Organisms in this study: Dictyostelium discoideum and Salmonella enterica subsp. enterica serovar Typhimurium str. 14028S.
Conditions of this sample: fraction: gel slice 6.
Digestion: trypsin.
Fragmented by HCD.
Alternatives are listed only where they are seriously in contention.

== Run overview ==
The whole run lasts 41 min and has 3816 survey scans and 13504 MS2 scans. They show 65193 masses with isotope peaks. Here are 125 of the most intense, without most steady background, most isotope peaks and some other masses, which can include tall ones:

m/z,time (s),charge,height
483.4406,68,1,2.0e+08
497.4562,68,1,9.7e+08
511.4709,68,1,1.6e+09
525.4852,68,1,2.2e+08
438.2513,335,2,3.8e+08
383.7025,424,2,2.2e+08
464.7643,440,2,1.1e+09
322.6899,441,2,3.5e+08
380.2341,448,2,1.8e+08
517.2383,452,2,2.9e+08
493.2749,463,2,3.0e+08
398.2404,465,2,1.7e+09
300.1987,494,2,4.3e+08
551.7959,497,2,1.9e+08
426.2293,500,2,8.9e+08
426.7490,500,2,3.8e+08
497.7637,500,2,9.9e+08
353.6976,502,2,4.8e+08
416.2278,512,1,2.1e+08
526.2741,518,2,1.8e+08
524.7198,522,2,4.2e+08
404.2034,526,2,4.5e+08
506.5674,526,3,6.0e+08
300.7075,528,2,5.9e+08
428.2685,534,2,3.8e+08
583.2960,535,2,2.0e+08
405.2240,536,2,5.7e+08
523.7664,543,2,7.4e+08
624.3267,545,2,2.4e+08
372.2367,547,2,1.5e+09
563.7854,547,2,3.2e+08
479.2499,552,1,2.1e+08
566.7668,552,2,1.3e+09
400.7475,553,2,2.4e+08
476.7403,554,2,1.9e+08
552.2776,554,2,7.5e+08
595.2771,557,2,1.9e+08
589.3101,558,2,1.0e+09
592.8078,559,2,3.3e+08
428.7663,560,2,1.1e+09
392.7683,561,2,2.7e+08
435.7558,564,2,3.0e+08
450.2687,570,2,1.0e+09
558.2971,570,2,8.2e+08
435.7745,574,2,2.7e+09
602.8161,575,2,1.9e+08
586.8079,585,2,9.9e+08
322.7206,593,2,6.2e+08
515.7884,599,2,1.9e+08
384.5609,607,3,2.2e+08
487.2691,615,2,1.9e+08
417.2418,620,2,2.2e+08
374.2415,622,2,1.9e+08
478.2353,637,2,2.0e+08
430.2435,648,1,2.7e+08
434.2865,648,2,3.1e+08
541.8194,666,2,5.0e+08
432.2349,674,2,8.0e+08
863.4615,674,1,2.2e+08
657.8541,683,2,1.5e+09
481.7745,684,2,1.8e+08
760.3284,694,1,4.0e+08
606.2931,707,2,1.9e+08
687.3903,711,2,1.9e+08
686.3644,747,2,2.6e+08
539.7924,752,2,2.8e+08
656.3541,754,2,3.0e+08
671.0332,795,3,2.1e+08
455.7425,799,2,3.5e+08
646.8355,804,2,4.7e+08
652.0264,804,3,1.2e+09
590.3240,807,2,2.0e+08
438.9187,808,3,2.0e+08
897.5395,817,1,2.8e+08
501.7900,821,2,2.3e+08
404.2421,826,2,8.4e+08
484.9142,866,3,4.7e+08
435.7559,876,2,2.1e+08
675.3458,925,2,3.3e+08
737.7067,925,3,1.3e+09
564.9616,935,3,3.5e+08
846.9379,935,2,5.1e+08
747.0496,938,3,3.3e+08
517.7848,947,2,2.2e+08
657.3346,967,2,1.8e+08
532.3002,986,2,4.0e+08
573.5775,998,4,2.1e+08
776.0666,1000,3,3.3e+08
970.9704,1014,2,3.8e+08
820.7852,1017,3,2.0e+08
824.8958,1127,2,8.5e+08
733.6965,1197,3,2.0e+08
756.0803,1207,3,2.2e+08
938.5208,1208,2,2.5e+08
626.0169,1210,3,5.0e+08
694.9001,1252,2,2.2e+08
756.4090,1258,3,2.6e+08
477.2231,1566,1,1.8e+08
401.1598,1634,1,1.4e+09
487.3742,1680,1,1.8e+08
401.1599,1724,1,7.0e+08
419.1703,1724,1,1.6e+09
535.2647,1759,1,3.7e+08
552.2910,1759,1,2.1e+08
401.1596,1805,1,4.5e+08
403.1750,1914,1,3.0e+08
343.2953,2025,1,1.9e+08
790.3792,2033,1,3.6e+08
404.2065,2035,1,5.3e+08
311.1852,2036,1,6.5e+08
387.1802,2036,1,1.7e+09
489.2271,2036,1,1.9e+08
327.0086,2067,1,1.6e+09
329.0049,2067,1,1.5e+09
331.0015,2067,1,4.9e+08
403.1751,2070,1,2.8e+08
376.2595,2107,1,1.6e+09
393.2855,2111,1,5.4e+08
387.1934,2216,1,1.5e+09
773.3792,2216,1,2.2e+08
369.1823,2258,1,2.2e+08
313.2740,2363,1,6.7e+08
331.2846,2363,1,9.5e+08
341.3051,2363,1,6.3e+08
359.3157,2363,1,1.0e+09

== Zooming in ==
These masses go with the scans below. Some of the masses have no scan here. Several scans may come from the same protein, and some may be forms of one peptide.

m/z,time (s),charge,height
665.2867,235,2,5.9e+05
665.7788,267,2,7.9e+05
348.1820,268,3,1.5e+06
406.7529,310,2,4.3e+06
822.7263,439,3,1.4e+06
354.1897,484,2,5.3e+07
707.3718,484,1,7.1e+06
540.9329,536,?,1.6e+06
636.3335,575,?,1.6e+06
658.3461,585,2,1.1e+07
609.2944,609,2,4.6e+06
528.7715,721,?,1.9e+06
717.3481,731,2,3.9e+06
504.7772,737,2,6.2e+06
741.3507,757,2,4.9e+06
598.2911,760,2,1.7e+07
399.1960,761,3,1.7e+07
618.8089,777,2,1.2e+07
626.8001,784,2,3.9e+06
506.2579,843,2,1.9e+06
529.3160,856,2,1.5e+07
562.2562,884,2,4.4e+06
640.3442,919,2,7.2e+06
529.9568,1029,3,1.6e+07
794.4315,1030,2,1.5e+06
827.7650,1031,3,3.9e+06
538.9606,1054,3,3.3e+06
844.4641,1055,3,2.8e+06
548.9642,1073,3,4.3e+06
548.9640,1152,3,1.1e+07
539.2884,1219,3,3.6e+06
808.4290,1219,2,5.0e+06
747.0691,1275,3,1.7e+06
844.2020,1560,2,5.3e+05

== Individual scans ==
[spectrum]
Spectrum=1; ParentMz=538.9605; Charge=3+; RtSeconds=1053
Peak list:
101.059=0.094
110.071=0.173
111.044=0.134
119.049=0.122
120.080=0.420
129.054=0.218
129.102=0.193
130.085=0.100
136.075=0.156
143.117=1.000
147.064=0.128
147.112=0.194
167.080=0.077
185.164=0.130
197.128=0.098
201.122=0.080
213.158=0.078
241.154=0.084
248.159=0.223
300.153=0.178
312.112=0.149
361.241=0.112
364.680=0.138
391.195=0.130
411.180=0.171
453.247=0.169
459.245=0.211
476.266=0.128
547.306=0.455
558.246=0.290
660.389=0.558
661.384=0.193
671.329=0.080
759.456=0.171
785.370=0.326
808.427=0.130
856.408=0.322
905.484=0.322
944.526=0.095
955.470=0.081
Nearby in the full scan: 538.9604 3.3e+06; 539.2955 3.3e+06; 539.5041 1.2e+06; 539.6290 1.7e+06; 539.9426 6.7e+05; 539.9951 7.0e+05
What each peak is: y6 (660.39) | y5 (547.31) | imm. F (120.08) | b7 (785.37) | b8 (856.41) | b4 (558.25) | y2 (248.16) | y4-NH3 (459.25) | y1 (147.11) | y1-H2O (129.10) | int LAD (300.15) | imm. H (110.07) | b3 (411.18) | y7 (759.46) | b2 (312.11) | b6++ (364.68) | int VL-CO (185.16) | y4 (476.27) | y3 (361.24) | y1-NH3 (130.09) | y10 (944.53) | b9 (955.47) | b5 (671.33) | int VL (213.16)
Leading candidate: (+43.01)-HMVFLGGAVLADLTK
Estimated confidence: 0.75
From: Actin-related protein 2 (arpB, O96621), if the peptide is right

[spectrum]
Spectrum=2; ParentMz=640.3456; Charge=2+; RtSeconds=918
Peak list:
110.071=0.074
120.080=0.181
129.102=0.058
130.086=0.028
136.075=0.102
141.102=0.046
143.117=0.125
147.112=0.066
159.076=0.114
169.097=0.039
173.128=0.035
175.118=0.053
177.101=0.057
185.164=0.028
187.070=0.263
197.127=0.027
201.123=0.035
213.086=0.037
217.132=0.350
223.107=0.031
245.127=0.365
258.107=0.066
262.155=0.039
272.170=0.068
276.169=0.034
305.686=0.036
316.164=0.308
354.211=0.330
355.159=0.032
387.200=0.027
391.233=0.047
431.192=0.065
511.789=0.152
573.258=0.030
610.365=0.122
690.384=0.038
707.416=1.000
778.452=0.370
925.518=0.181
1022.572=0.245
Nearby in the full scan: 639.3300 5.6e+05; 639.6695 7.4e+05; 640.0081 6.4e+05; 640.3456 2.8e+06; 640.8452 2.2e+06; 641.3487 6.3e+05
What each peak is: y6 (707.42) | y7 (778.45) | int PF (245.13) | int PF-CO (217.13) | y6++ (354.21) | int APF (316.16) | b2 (187.07) | y9 (1022.57) | y8 (925.52) | imm. F (120.08) | y9++ (511.79) | y5 (610.37) | a2 (159.08) | y2 (272.17) | b3 (258.11) | y1 (175.12) | int AP-CO (141.10) | int AP (169.10) | y6-NH3 (690.38) | b4 (355.16) | b6 (573.26) | int AAPF (387.20)
Leading candidate: DAAPFAPPQLPR
Estimated confidence: 0.99
From: KRR1 small subunit processome component homolog (krr1, Q54UU6)

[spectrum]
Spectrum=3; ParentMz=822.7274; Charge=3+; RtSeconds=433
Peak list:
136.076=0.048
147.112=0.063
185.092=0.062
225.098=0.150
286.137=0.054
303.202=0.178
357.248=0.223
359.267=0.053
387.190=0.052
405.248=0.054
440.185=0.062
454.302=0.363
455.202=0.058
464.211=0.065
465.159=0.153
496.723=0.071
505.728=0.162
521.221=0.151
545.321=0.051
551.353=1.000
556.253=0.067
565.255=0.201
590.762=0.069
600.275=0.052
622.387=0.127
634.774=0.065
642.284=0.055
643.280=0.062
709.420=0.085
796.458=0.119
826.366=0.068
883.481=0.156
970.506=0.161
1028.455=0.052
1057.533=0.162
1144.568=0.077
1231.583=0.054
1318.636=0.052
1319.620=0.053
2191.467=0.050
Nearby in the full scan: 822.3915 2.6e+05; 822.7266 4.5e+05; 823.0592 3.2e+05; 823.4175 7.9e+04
What each peak is: y5 (551.35) | y4 (454.30) | y3 (357.25) | b11-H2O++ (565.26) | y11 (1057.53) | y10 (970.51) | y9 (883.48) | b2 (225.10) | y6 (622.39) | y8 (796.46) | y7 (709.42) | y12 (1144.57) | b8-H2O (826.37) | b9-H2O++ (464.21) | y1 (147.11) | b4 (440.19) | b6 (642.28) | int PPPL (405.25) | y14 (1318.64) | b10-H2O (1028.46)
Leading candidate: SHNTTTTTTTTSSSSSSSSAPPPLK isolated at M+1
Estimated confidence: 0.99
From: RNA-binding region RNP-1 domain-containing protein (DDB_G0285361, Q54NB4)

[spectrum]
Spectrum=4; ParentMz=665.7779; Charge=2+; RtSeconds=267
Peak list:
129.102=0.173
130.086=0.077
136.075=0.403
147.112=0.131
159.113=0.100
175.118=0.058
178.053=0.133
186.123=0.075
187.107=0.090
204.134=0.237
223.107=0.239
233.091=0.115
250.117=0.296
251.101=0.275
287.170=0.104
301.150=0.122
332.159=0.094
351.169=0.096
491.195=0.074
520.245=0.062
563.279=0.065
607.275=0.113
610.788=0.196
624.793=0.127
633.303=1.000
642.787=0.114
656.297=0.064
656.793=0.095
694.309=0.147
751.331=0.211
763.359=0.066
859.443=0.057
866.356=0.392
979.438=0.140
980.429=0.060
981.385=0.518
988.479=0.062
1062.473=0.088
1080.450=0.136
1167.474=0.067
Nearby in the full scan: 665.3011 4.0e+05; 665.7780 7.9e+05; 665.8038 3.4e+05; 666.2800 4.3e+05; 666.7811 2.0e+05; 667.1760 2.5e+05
What each peak is: y11 (981.39) | imm. Y (136.08) | y10 (866.36) | b2 (251.10) | a2 (223.11) | y9 (751.33) | y8 (694.31) | y12 (1080.45) | b2-H2O (233.09) | y7 (607.28) | int SV-CO (159.11) | b3-H2O (332.16) | int SV (187.11) | y11++ (491.20) | y13 (1167.47) | y6 (520.25) | y1 (175.12)
Leading candidate: YSVDN(+0.98)GSSGSGGSR
Estimated confidence: 0.99
From: RNA-binding region RNP-1 domain-containing protein (DDB_G0285361, Q54NB4)

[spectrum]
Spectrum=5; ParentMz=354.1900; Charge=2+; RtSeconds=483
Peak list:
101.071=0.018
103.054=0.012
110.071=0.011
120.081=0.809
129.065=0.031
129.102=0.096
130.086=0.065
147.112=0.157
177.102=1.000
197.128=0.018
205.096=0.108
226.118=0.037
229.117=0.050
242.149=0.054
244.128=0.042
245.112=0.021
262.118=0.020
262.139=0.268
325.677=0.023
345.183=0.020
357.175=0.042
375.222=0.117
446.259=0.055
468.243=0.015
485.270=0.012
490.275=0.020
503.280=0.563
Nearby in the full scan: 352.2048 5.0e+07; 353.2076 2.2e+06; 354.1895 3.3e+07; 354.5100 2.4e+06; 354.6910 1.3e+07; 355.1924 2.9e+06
What each peak is: a2 (177.10) | imm. F (120.08) | y5 (503.28) | y2 (262.14) | y1 (147.11) | y3 (375.22) | b2 (205.10) | y1-H2O (129.10) | y1-NH3 (130.09) | y4 (446.26) | int GAL (242.15) | int LD (229.12) | int GALD (357.18) | y2-H2O (244.13) | int GA (129.07) | y6++ (325.68) | y2-NH3 (245.11) | b3 (262.12) | p-H2O++ (345.18) | int GA-CO (101.07) | y5-H2O (485.27)
Leading candidate: GFGALDK
Estimated confidence: 0.99
From: Actin-related protein 2 (arpB, O96621)

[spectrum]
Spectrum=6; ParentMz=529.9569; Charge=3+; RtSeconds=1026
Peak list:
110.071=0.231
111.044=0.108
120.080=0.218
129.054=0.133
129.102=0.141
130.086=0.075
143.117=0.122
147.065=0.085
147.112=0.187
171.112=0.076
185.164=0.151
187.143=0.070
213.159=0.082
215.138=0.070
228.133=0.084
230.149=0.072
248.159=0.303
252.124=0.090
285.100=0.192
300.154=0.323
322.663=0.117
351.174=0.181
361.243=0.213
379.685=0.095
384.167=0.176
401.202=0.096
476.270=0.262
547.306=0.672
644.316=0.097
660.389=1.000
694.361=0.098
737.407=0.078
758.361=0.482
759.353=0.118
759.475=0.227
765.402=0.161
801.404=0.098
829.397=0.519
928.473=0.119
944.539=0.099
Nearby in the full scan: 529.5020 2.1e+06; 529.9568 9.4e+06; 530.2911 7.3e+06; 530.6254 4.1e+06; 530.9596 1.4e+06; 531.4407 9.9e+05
What each peak is: y6 (660.39) | y5 (547.31) | b8 (829.40) | b7 (758.36) | int LAD (300.15) | y2 (248.16) | y4 (476.27) | imm. H (110.07) | imm. F (120.08) | y3 (361.24) | b2 (285.10) | y1 (147.11) | b6++ (351.17) | b3 (384.17) | b8-CH4SO (765.40) | int VL-CO (185.16) | y1-H2O (129.10) | int LG-CO (143.12) | b9 (928.47) | b5++ (322.66) | y10 (944.54) | b7-CH4SO (694.36) | a8 (801.40) | b5 (644.32) | int ADLT (401.20) | b7++ (379.69) | int LGG (228.13) | int VL (213.16) | int LG (171.11) | y1-NH3 (130.09) | y2-H2O (230.15) | int LT-CO (187.14) | int LT (215.14)
Leading candidate: HM(+15.99)VFLGGAVLADLTK
Estimated confidence: 0.99
From: Actin-related protein 2 (arpB, O96621)

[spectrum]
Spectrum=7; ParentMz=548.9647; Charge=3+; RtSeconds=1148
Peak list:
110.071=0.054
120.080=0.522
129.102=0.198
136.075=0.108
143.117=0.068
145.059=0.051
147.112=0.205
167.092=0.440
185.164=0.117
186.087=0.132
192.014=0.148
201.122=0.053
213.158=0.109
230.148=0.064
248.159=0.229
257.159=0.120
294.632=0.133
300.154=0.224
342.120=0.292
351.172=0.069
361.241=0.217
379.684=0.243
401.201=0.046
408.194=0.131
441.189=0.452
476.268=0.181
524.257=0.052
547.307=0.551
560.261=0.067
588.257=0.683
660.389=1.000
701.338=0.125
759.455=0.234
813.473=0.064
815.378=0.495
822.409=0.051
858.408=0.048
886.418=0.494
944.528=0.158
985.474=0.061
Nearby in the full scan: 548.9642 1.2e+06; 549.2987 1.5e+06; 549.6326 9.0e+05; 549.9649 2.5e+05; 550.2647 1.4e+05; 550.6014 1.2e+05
What each peak is: y6 (660.39) | b4 (588.26) | y5 (547.31) | imm. F (120.08) | b7 (815.38) | b8 (886.42) | b3 (441.19) | a1 (167.09) | b2 (342.12) | b6++ (379.68) | y7 (759.46) | y2 (248.16) | int LAD (300.15) | y3 (361.24) | y1 (147.11) | y1-H2O (129.10) | y4 (476.27) | y10 (944.53) | b4++ (294.63) | int GGA (186.09) | b7++ (408.19) | b5 (701.34) | int VL-CO (185.16) | int VL (213.16) | b5++ (351.17) | a4 (560.26) | y2-H2O (230.15) | y8-NH3 (813.47) | imm. H (110.07) | b4-CH4SO (524.26) | int ADLT (401.20)
Leading candidate: (+57.02)-HM(+15.99)VFLGGAVLADLTK
Estimated confidence: 0.45
Also possible: H(+57.02)M(+15.99)VFLGGAVLADLTK, probability 0.40
The fragments leave the site open.
From: Actin-related protein 2 (arpB, O96621)

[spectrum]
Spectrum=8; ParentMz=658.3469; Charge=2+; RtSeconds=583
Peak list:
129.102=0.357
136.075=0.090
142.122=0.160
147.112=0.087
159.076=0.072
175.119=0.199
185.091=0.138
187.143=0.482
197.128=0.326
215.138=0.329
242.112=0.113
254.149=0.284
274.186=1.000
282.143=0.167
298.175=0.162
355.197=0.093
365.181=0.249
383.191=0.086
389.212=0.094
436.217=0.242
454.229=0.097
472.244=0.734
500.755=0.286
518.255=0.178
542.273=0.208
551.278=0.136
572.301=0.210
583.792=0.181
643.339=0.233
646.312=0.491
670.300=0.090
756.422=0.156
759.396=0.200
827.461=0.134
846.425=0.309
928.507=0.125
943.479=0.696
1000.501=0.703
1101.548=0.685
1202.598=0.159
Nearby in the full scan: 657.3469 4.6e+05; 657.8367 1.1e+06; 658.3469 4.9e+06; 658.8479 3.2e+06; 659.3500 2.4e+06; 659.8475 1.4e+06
What each peak is: y2 (274.19) | y8++ (472.24) | y9 (1000.50) | y8 (943.48) | y10 (1101.55) | y5 (646.31) | a2 (187.14) | b2 (215.14) | b2-H2O (197.13) | y7 (846.43) | y9++ (500.76) | y10-H2O++ (542.27) | y6 (759.40) | y1 (175.12) | y4 (518.26) | b3-H2O (298.18) | y11 (1202.60) | int PS (185.09) | y10++ (551.28) | int GPS (242.11) | y3 (389.21) | b4-H2O (355.20) | int PSLQED (670.30) | int TG (159.08)
Leading candidate: ITTGPSLQEDVR
Estimated confidence: 0.99
From: RNA-binding region RNP-1 domain-containing protein (DDB_G0285361, Q54NB4)

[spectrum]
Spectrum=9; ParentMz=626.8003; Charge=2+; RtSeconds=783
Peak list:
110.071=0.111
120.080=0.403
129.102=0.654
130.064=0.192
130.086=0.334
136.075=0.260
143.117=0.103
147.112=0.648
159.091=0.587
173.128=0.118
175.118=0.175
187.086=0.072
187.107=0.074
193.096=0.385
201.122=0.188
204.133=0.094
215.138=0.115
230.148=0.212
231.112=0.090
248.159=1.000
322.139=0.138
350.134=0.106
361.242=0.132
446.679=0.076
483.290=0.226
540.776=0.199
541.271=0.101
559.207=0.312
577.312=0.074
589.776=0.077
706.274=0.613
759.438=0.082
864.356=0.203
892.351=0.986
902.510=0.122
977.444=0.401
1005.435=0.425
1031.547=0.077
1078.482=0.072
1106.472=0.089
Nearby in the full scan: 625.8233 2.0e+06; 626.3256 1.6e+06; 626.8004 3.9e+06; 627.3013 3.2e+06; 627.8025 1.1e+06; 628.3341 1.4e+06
What each peak is: y2 (248.16) | b6 (892.35) | y1-H2O (129.10) | y1 (147.11) | b5 (706.27) | imm. W (159.09) | b7 (1005.44) | imm. F (120.08) | a7 (977.44) | y1-NH3 (130.09) | b4 (559.21) | y2-H2O (230.15) | a6 (864.36) | y8++ (540.78) | y3 (361.24) | int IT (215.14) | b8 (1106.47) | b6++ (446.68) | a8 (1078.48)
Leading candidate: D(+57.02)RDDFWITK
Estimated confidence: 0.65
Also possible: (+57.02)-DRDDFWITK, probability 0.15
The fragments leave the site open.
From: Actin-related protein 2 (arpB, O96621), if the peptide is right

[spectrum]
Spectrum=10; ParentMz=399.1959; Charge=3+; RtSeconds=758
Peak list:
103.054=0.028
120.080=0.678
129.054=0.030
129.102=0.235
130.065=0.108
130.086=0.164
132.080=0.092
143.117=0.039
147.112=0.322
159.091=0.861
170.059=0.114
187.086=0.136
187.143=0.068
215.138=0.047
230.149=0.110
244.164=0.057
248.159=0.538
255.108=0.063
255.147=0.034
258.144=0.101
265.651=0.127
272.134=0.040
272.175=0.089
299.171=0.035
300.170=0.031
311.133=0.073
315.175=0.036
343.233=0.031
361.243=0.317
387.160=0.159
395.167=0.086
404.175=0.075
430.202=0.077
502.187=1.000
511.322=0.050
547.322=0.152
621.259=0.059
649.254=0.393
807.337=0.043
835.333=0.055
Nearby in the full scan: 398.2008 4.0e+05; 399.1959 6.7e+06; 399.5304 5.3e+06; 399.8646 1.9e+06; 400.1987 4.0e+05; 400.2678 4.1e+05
What each peak is: b4 (502.19) | imm. W (159.09) | imm. F (120.08) | y2 (248.16) | b5 (649.25) | y1 (147.11) | y3 (361.24) | y1-H2O (129.10) | y1-NH3 (130.09) | b3 (387.16) | y4 (547.32) | y4-NH3++ (265.65) | y2-H2O (230.15) | int WI-CO (272.18) | int IT-CO (187.14) | b2-NH3 (255.11) | a5 (621.26) | b6 (835.33) | int IT (215.14) | a6 (807.34) | b2 (272.13) | int WI (300.17) | y3-H2O (343.23)
Leading candidate: DRDDFWITK
Estimated confidence: 0.99
From: Actin-related protein 2 (arpB, O96621)

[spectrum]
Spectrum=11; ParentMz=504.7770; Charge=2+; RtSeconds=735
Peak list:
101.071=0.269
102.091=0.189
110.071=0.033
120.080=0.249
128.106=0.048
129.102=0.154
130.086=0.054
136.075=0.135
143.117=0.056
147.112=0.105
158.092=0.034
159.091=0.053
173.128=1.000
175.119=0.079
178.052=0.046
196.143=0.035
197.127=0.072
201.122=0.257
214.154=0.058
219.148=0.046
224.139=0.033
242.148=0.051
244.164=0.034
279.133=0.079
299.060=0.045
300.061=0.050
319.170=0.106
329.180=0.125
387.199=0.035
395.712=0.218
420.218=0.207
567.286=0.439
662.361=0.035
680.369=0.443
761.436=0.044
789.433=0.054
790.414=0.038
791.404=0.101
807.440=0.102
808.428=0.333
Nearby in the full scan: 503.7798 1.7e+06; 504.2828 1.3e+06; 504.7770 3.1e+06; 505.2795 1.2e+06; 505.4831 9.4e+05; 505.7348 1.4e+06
What each peak is: a2 (173.13) | y6 (680.37) | y5 (567.29) | y7 (808.43) | imm. Q (101.07) | b2 (201.12) | imm. F (120.08) | y7-H2O++ (395.71) | y4 (420.22) | b3 (329.18) | y3 (319.17) | y7-NH3 (791.40) | y1 (175.12) | int LQ-CO (214.15) | int LQ (242.15) | y7-H2O (790.41) | y6-H2O (662.36) | y1-NH3 (158.09)
Leading candidate: SLQLFTGSR
Estimated confidence: 0.99
From: RNA-binding region RNP-1 domain-containing protein (DDB_G0285361, Q54NB4)

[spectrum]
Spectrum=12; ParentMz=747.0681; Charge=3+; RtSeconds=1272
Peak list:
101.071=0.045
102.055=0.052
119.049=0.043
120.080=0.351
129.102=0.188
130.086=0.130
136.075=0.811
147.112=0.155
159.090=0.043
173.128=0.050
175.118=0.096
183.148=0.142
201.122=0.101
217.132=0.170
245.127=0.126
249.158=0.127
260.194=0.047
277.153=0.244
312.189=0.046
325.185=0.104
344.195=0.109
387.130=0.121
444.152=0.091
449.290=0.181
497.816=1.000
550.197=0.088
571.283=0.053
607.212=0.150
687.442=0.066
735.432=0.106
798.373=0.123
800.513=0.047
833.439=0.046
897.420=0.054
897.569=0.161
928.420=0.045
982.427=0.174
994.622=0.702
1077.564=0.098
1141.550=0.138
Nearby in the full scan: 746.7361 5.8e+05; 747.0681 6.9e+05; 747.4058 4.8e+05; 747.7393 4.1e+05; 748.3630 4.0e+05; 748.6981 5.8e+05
What each peak is: y9++ (497.82) | imm. Y (136.08) | y9 (994.62) | b2 (277.15) | y1-H2O (129.10) | y8++ (449.29) | b8 (982.43) | y8 (897.57) | y1 (147.11) | y1-NH3 (130.09) | a2 (249.16) | int PC(+57.02)E (387.13) | int TV (201.12) | int GPC(+57.02)E (444.15) | int PC(+57.02)EY (550.20) | y6 (687.44) | imm. E (102.06) | int TV-CO (173.13) | y2 (260.19) | y7 (800.51) | int PLT (312.19) | imm. Q (101.07)
Leading candidate: YLVYGPC(+57.02)EYVPPLTVQVLK isolated at M+1
Estimated confidence: 0.90
From: Major vault protein (DDB_G0282033, Q54T29)

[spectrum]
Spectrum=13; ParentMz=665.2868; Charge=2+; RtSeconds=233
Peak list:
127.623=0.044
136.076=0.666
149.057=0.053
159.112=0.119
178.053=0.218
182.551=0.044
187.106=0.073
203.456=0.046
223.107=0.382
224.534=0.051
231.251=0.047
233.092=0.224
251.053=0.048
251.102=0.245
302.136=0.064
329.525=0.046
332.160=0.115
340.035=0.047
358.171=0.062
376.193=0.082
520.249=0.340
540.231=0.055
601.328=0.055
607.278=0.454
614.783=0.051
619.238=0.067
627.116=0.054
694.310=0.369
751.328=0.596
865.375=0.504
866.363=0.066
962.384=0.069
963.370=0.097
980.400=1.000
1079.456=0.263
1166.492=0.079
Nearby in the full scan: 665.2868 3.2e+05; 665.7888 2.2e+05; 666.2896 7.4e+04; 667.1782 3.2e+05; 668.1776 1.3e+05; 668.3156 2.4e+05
Compared with scan 4, the neutral mass is about 0.98 Da lighter. Shared peaks include scan 4's b2, y6, y7, y8 and y9. Shifted by that mass: scan 4's y10 to 865.38, y11 to 980.40, y12 to 1079.46, y13 to 1166.49.
What each peak is: y11 (980.40) | imm. Y (136.08) | y9 (751.33) | y10 (865.38) | y7 (607.28) | a2 (223.11) | y8 (694.31) | y6 (520.25) | y12 (1079.46) | b2 (251.10) | b2-H2O (233.09) | int SV-CO (159.11) | b3-H2O (332.16) | y11-NH3 (963.37) | y4 (376.19) | y13 (1166.49) | int SV (187.11) | y11-H2O (962.38) | b6-NH3 (619.24) | int SVD (302.14) | y12++ (540.23)
Leading candidate: YSVDNGSSGSGGSR
Estimated confidence: 0.99
From: RNA-binding region RNP-1 domain-containing protein (DDB_G0285361, Q54NB4)

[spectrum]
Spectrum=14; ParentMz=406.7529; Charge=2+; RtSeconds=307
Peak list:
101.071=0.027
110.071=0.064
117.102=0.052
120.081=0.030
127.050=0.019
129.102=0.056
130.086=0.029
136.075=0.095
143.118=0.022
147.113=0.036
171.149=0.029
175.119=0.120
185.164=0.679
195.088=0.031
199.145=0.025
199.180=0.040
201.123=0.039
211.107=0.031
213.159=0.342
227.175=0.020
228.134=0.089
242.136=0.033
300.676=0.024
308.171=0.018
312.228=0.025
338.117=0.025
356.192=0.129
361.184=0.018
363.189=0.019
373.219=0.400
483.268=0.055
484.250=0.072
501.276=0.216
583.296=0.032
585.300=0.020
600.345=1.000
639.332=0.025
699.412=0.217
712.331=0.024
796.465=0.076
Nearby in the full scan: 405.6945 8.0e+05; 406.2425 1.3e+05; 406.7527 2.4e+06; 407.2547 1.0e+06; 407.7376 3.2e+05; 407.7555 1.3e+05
What each peak is: y5 (600.35) | a2 (185.16) | y3 (373.22) | b2 (213.16) | y6 (699.41) | y4 (501.28) | y3-NH3 (356.19) | y1 (175.12) | int VQ (228.13) | y4-NH3 (484.25) | y4-H2O (483.27) | y4-H2O++ (242.14) | int VV-CO (171.15) | imm. Q (101.07) | b3 (312.23) | int VV (199.15) | y5++ (300.68)
Leading candidate: IVVQPTR
Estimated confidence: 0.98
From: Major vault protein (DDB_G0282033, Q54T29)

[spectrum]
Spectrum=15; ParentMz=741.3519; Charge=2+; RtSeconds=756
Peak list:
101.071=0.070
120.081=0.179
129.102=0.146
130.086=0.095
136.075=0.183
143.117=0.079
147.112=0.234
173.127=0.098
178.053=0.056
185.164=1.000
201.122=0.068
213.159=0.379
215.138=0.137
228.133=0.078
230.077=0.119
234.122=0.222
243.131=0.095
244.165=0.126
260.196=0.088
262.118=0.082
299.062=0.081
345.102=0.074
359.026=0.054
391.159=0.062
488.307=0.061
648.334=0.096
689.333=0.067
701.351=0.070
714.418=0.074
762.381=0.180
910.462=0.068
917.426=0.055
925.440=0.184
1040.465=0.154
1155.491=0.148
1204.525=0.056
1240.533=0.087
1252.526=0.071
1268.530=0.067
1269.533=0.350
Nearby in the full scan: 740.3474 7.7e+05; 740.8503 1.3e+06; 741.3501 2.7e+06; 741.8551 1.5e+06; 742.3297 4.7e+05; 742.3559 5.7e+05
What each peak is: a2 (185.16) | b2 (213.16) | y10 (1269.53) | y1 (147.11) | y7 (925.44) | imm. Y (136.08) | y6 (762.38) | y8 (1040.47) | y9 (1155.49) | y1-H2O (129.10) | int ND (230.08) | y5 (648.33) | y1-NH3 (130.09) | y2 (260.20) | int LN (228.13) | int NDD (345.10) | y4 (488.31)
Leading candidate: VLNDDYNC(+57.02)DIIK
Estimated confidence: 0.99
From: KRR1 small subunit processome component homolog (krr1, Q54UU6)

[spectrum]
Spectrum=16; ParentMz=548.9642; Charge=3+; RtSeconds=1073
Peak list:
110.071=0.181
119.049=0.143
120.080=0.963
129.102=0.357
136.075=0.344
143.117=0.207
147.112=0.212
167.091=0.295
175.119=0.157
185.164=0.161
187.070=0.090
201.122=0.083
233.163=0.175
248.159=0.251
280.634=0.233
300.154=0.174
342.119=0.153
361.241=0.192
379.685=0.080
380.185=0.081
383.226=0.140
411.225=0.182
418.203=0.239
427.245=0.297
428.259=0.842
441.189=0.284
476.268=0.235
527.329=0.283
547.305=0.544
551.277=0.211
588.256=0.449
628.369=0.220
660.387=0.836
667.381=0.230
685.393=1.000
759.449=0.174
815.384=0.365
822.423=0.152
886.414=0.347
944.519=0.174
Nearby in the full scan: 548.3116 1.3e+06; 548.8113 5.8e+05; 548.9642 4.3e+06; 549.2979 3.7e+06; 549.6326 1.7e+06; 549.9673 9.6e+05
Compared with scan 6, this peptide measures about 57.02 Da heavier. The peaks in common include scan 6's y1, y2, y3, y4, y5 and y6. Moved by the same mass, divided by the ion's charge: scan 6's b2 to 342.12, b3 to 441.19, b6++ to 379.69, b7 to 815.38, b8 to 886.41.
What each peak is: imm. F (120.08) | y6 (660.39) | y5 (547.31) | b4 (588.26) | b7 (815.38) | y1-H2O (129.10) | b8 (886.41) | a1 (167.09) | b3 (441.19) | y2 (248.16) | y4 (476.27) | y1 (147.11) | y3 (361.24) | imm. H (110.07) | y7 (759.45) | int LAD (300.15) | b2 (342.12) | b8-CH4SO (822.42) | int AD (187.07) | b6++ (379.69)
Leading candidate: (+57.02)-HM(+15.99)VFLGGAVLADLTK
Estimated confidence: 0.60
Also possible: H(+57.02)M(+15.99)VFLGGAVLADLTK, probability 0.30
The fragments leave the site open.
From: Actin-related protein 2 (arpB, O96621)

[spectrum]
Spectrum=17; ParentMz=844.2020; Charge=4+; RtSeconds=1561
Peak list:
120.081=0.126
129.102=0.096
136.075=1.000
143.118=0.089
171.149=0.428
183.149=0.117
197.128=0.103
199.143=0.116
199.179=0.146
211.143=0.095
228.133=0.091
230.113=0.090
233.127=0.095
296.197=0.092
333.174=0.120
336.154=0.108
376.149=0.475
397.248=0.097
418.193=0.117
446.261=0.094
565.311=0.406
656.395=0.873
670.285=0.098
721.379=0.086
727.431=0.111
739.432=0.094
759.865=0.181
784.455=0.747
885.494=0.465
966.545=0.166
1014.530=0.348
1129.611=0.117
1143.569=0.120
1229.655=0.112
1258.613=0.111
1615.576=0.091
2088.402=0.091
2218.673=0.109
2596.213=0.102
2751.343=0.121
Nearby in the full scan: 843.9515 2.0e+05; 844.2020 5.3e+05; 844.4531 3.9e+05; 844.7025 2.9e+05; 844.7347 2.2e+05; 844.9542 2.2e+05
What each peak is: imm. Y (136.08) | y6 (656.40) | y8 (784.46) | int DPY (376.15) | y9 (885.49) | a2 (171.15) | y10 (1014.53) | y14++ (759.87) | y3 (333.17) | y11 (1143.57) | int PL-CO (183.15) | b2 (199.14) | y12 (1258.61) | y7 (727.43) | int VP (197.13) | y1-H2O (129.10) | int PL (211.14) | y4 (446.26) | b3 (296.20) | int LN (228.13) | int TQ (230.11)
Leading candidate: VVPVTVLTQLNYVIISDPYDEETGAPLLGEK isolated at M+1
Estimated confidence: 0.90
From: Major vault protein (DDB_G0282033, Q54T29)

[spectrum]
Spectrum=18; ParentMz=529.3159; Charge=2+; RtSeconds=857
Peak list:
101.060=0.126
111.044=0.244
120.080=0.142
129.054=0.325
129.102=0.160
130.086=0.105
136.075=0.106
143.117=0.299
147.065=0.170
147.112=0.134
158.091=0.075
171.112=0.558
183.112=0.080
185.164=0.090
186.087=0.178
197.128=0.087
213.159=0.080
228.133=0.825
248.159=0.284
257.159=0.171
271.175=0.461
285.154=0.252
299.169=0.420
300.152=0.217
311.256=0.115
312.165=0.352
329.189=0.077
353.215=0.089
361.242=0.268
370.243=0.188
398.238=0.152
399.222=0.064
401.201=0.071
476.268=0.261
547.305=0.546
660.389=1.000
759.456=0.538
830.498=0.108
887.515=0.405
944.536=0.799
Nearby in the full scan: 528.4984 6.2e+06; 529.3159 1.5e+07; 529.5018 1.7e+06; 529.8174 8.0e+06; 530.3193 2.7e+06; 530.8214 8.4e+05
Compared with scan 6, this peptide measures about 530.23 Da lighter. The peaks in common include that scan's y1, y2, y3, y4, y5, y6 and y10. Moved by the same mass: scan 6's b7 to 228.13 (b3 here), b8 to 299.17 (b4 here), b9 to 398.24 (b5 here).
What each peak is: y6 (660.39) | b3 (228.13) | y10 (944.54) | b2 (171.11) | y5 (547.31) | y7 (759.46) | a4 (271.18) | b4 (299.17) | y9 (887.52) | a2 (143.12) | y2 (248.16) | y3 (361.24) | y4 (476.27) | int GGAV (285.15) | int LAD (300.15) | a5 (370.24) | int GGA (186.09) | y1-H2O (129.10) | b5 (398.24) | y1 (147.11) | y8 (830.50) | y1-NH3 (130.09) | int VL-CO (185.16) | int VL (213.16) | int ADLT (401.20) | int VLAD (399.22)
Leading candidate: LGGAVLADLTK
Estimated confidence: 0.99
From: Actin-related protein 2 (arpB, O96621)

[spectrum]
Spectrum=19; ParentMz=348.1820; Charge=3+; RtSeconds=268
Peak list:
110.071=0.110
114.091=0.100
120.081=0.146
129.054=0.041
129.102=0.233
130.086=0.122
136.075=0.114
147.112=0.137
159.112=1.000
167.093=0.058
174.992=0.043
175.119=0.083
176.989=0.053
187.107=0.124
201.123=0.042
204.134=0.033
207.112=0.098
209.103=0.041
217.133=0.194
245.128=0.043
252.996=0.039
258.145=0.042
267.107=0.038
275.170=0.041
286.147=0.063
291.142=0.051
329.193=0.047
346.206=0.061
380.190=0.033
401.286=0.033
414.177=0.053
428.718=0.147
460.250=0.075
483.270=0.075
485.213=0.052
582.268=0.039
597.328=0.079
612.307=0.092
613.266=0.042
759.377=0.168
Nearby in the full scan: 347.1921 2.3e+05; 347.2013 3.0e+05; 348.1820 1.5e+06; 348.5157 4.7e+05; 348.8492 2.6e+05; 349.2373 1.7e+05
What each peak is: a2 (159.11) | y1-H2O (129.10) | int PF-CO (217.13) | y6 (759.38) | y7++ (428.72) | imm. F (120.08) | y1 (147.11) | b2 (187.11) | y1-NH3 (130.09) | imm. H (110.07) | y5 (612.31) | y4 (483.27) | y7+++ (286.15) | y3 (346.21) | int FEH (414.18) | int FEHA (485.21) | int PF (245.13) | y2-NH3 (258.15) | int HA (209.10) | y2 (275.17) | int PFEHA (582.27) | int EH (267.11) | y6++ (380.19)
Leading candidate: SVPFEHAQK
Estimated confidence: 0.99
From: KRR1 small subunit processome component homolog (krr1, Q54UU6)

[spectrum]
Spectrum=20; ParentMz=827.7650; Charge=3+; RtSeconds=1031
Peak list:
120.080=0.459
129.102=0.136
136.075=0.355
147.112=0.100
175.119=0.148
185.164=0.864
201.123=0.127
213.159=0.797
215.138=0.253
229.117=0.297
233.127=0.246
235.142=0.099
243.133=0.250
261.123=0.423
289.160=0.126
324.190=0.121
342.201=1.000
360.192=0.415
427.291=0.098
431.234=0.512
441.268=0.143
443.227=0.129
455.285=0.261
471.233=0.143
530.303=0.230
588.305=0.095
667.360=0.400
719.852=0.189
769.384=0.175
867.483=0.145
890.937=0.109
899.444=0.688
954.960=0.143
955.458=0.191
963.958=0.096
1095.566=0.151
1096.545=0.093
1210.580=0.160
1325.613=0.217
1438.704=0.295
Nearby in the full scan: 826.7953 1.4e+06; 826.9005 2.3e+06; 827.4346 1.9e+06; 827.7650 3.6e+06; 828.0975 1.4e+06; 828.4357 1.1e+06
What each peak is: b3 (342.20) | a2 (185.16) | b2 (213.16) | y16++ (899.44) | y4 (431.23) | int PY (261.12) | y3 (360.19) | y6 (667.36) | imm. Y (136.08) | int VE (229.12) | y13 (1438.70) | b4 (455.29) | int EI-CO (215.14) | int EI (243.13) | int PY-CO (233.13) | y5 (530.30) | y12 (1325.61) | y17-NH3++ (955.46) | y13++ (719.85) | y14++ (769.38) | y11 (1210.58) | y10 (1095.57) | y1 (175.12) | y8 (867.48) | int VEIV (441.27) | y17-H2O++ (954.96) | int SI (201.12) | y2 (289.16) | b3-H2O (324.19) | y16-NH3++ (890.94) | a4 (427.29) | y17++ (963.96) | b20++ (1096.55)
Leading candidate: LVEIVEPYVLDDNNSIHVAANR isolated at M+1
Estimated confidence: 0.99
From: Major vault protein (DDB_G0282033, Q54T29)

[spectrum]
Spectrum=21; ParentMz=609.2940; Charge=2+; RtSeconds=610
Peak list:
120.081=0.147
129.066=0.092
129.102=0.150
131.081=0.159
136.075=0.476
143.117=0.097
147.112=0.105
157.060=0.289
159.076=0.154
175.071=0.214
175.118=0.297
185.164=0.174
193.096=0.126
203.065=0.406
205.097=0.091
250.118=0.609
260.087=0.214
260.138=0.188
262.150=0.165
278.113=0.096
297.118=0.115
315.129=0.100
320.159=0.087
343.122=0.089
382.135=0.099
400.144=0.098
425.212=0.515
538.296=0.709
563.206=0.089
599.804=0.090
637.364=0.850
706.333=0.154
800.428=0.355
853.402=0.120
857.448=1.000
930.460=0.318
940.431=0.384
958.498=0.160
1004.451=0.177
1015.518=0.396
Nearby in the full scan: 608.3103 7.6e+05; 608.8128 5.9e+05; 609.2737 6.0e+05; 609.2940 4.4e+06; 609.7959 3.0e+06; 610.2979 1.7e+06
What each peak is: y7 (857.45) | y5 (637.36) | y4 (538.30) | y3 (425.21) | imm. Y (136.08) | b2 (203.07) | y9 (1015.52) | y6 (800.43) | y1 (175.12) | b3 (260.09) | a2 (175.07) | y2 (262.15) | y8 (958.50) | int GT-CO (131.08) | int GT (159.08) | b5-H2O (400.14) | b6-H2O (563.21) | b4-H2O (343.12) | int GYV (320.16)
Leading candidate: SDGTGYVIYSR
Estimated confidence: 0.99
From: RNA-binding region RNP-1 domain-containing protein (DDB_G0285361, Q54NB4)

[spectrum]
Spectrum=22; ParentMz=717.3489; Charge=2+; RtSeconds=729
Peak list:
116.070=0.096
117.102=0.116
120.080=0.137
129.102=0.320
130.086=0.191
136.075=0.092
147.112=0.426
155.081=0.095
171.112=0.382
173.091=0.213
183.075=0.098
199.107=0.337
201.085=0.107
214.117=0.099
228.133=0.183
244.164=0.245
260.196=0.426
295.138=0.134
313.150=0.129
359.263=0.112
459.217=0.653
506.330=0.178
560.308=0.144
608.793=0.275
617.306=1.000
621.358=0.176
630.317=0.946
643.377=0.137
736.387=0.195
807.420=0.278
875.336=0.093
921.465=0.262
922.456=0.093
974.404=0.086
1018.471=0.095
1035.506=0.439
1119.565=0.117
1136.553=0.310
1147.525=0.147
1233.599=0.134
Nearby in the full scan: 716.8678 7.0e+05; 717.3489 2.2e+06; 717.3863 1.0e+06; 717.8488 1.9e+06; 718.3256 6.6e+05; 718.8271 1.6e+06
What each peak is: y11++ (617.31) | y9 (1035.51) | y1 (147.11) | y2 (260.20) | int PT-CO (171.11) | int PT (199.11) | y1-H2O (129.10) | y10 (1136.55) | y7 (807.42) | y11-NH3++ (608.79) | y8 (921.47) | a2 (173.09) | y6 (736.39) | y1-NH3 (130.09) | y4 (506.33) | y5 (621.36) | imm. F (120.08) | int PTN-H2O (295.14) | y11 (1233.60) | int PTN (313.15) | y3 (359.26) | b2 (201.09) | b2-H2O (183.08) | y9-NH3 (1018.47)
Leading candidate: EAPTNNADDFVLK
Estimated confidence: 0.99
From: KRR1 small subunit processome component homolog (krr1, Q54UU6)

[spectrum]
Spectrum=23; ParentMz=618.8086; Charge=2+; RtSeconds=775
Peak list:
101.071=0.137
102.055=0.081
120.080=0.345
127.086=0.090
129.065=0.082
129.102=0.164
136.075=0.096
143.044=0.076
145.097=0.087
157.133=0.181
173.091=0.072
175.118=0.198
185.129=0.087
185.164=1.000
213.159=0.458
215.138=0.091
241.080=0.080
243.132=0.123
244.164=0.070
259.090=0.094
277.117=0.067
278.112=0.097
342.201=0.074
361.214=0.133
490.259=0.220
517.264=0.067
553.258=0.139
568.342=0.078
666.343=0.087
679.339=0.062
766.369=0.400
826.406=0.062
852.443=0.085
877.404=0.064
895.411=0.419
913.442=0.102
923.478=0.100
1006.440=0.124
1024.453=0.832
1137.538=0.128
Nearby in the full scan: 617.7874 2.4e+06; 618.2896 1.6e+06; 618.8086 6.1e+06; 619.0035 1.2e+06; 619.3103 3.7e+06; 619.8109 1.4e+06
What each peak is: a2 (185.16) | y8 (1024.45) | b2 (213.16) | y7 (895.41) | y6 (766.37) | imm. F (120.08) | y4 (490.26) | y1 (175.12) | y3 (361.21) | y9 (1137.54) | y8-H2O (1006.44) | int LE (243.13) | int EE (259.09) | int LE-CO (215.14) | imm. E (102.06) | int EE-H2O (241.08) | b3 (342.20) | int EF (277.12) | y7-H2O (877.40)
Leading candidate: VLEEFEESVR
Estimated confidence: 0.99
From: Major vault protein (DDB_G0282033, Q54T29)

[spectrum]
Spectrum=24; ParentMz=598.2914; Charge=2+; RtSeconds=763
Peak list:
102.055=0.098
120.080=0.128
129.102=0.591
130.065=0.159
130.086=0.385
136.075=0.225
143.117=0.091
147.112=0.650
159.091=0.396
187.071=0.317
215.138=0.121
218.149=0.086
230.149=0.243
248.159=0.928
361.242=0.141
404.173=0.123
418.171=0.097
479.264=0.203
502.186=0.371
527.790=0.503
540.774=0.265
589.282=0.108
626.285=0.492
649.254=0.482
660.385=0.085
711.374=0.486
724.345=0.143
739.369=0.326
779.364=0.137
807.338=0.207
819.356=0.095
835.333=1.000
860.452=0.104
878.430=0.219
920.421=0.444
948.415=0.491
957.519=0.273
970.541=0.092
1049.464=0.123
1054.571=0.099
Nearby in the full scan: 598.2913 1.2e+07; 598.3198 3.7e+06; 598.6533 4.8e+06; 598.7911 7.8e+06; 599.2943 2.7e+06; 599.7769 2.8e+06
Same neutral mass as scan 10, in a different charge state and at about the same time. The peaks in common include scan 10's b4, b5, b6, y1, y2 and y3.
What each peak is: b6 (835.33) | y2 (248.16) | y1 (147.11) | y1-H2O (129.10) | b7 (948.42) | b5 (649.25) | a7 (920.42) | imm. W (159.09) | y1-NH3 (130.09) | b4 (502.19) | y8++ (540.77) | y2-H2O (230.15) | a6 (807.34) | y3 (361.24) | imm. F (120.08) | b8 (1049.46) | int IT (215.14) | p-H2O++ (589.28) | b6++ (418.17)
Leading candidate: DRDDFWITK
Estimated confidence: 0.99
From: Actin-related protein 2 (arpB, O96621)

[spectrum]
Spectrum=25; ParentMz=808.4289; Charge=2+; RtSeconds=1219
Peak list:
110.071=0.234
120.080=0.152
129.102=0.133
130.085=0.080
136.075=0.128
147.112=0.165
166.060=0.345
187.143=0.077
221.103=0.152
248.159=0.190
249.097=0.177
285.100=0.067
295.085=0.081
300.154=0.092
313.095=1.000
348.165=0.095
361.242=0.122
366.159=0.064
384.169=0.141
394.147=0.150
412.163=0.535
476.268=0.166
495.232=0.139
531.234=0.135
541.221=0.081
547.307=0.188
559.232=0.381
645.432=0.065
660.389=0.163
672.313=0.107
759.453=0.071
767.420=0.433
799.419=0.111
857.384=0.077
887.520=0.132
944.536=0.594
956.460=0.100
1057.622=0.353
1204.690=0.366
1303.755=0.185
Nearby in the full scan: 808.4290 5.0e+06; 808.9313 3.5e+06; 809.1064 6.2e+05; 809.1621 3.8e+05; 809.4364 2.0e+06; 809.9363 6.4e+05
Compared with scan 6, the neutral mass is about 27.99 Da heavier. Recurring here: that scan's y1, y2, y3, y4, y5, y6 and y10. Moved by the same mass: that scan's b2 to 313.10, b3 to 412.16, b5 to 672.31, b9 to 956.46.
What each peak is: b2 (313.10) | y10 (944.54) | b3 (412.16) | b4 (559.23) | y12 (1204.69) | y11 (1057.62) | b1 (166.06) | imm. H (110.07) | y2 (248.16) | y5 (547.31) | y13 (1303.76) | b2-CH4SO (249.10) | y4 (476.27) | y1 (147.11) | y6 (660.39) | imm. F (120.08) | a3 (384.17) | b4-CH4SO (495.23) | a4 (531.23) | y1-H2O (129.10) | y9 (887.52) | y3 (361.24) | p-H2O++ (799.42) | b5 (672.31) | b9 (956.46) | b3-CH4SO (348.17) | int LAD (300.15) | b2-H2O (295.09) | b4-H2O (541.22) | y1-NH3 (130.09) | y7 (759.45) | a2 (285.10)
Leading candidate: (+27.99)-HM(+15.99)VFLGGAVLADLTK
Estimated confidence: 0.90
From: Actin-related protein 2 (arpB, O96621)

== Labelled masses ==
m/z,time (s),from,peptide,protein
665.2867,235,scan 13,YSVDNGSSGSGGSR,RNA-binding region RNP-1 domain-containing protein (Q54NB4)
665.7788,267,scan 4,YSVDN(+0.98)GSSGSGGSR,RNA-binding region RNP-1 domain-containing protein (Q54NB4)
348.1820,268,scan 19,SVPFEHAQK,krr1
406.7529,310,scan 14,IVVQPTR,Major vault protein (Q54T29)
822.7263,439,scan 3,SHNTTTTTTTTSSSSSSSSAPPPLK isolated at M+1,RNA-binding region RNP-1 domain-containing protein (Q54NB4)
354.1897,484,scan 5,GFGALDK,arpB
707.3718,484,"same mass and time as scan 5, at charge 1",GFGALDK,arpB
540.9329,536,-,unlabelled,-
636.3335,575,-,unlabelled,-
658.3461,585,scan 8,ITTGPSLQEDVR,RNA-binding region RNP-1 domain-containing protein (Q54NB4)
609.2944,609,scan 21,SDGTGYVIYSR,RNA-binding region RNP-1 domain-containing protein (Q54NB4)
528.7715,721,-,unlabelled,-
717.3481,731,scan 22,EAPTNNADDFVLK,krr1
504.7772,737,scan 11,SLQLFTGSR,RNA-binding region RNP-1 domain-containing protein (Q54NB4)
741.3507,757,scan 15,VLNDDYNC(+57.02)DIIK,krr1
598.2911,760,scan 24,DRDDFWITK,arpB
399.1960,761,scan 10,DRDDFWITK,arpB
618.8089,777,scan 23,VLEEFEESVR,Major vault protein (Q54T29)
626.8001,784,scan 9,D(+57.02)RDDFWITK (uncertain),"arpB, if the peptide is right"
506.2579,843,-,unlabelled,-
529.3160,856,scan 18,LGGAVLADLTK,arpB
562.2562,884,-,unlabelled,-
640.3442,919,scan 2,DAAPFAPPQLPR,krr1
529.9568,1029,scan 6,HM(+15.99)VFLGGAVLADLTK,arpB
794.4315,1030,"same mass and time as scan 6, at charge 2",HM(+15.99)VFLGGAVLADLTK,arpB
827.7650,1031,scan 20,LVEIVEPYVLDDNNSIHVAANR isolated at M+1,Major vault protein (Q54T29)
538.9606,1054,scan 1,(+43.01)-HMVFLGGAVLADLTK (uncertain),"arpB, if the peptide is right"
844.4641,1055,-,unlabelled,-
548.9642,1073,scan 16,(+57.02)-HM(+15.99)VFLGGAVLADLTK (site uncertain),arpB
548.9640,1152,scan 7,(+57.02)-HM(+15.99)VFLGGAVLADLTK (site uncertain),arpB
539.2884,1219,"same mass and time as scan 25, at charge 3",(+27.99)-HM(+15.99)VFLGGAVLADLTK,arpB
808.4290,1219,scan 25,(+27.99)-HM(+15.99)VFLGGAVLADLTK,arpB
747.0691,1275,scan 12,YLVYGPC(+57.02)EYVPPLTVQVLK isolated at M+1,Major vault protein (Q54T29)
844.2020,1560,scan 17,VVPVTVLTQLNYVIISDPYDEETGAPLLGEK isolated at M+1,Major vault protein (Q54T29)

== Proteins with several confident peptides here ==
- Scans 2, 15, 19 and 22: 4 peptides of KRR1 small subunit processome component homolog (krr1, Q54UU6). These scans cover residues 126-146, 265-276 and 358-370 of its 374 residues.
- Scans 3, 4, 8, 11, 13 and 21: 5 peptides of RNA-binding region RNP-1 domain-containing protein (DDB_G0285361, Q54NB4). These scans cover residues 88-112, 183-196, 234-242, 280-290 and 313-324 of its 327 residues.
- Scans 5, 6, 7, 10, 16, 18, 24 and 25: 4 peptides of Actin-related protein 2 (arpB, O96621). These scans cover residues 350-373 and 380-386 of its 392 residues. Scans 1 and 9 may belong here too.
- Scans 12, 14, 17, 20 and 23: 5 peptides of Major vault protein (DDB_G0282033, Q54T29). These scans cover residues 41-47, 214-235, 272-302, 338-347 and 363-381 of its 420 residues.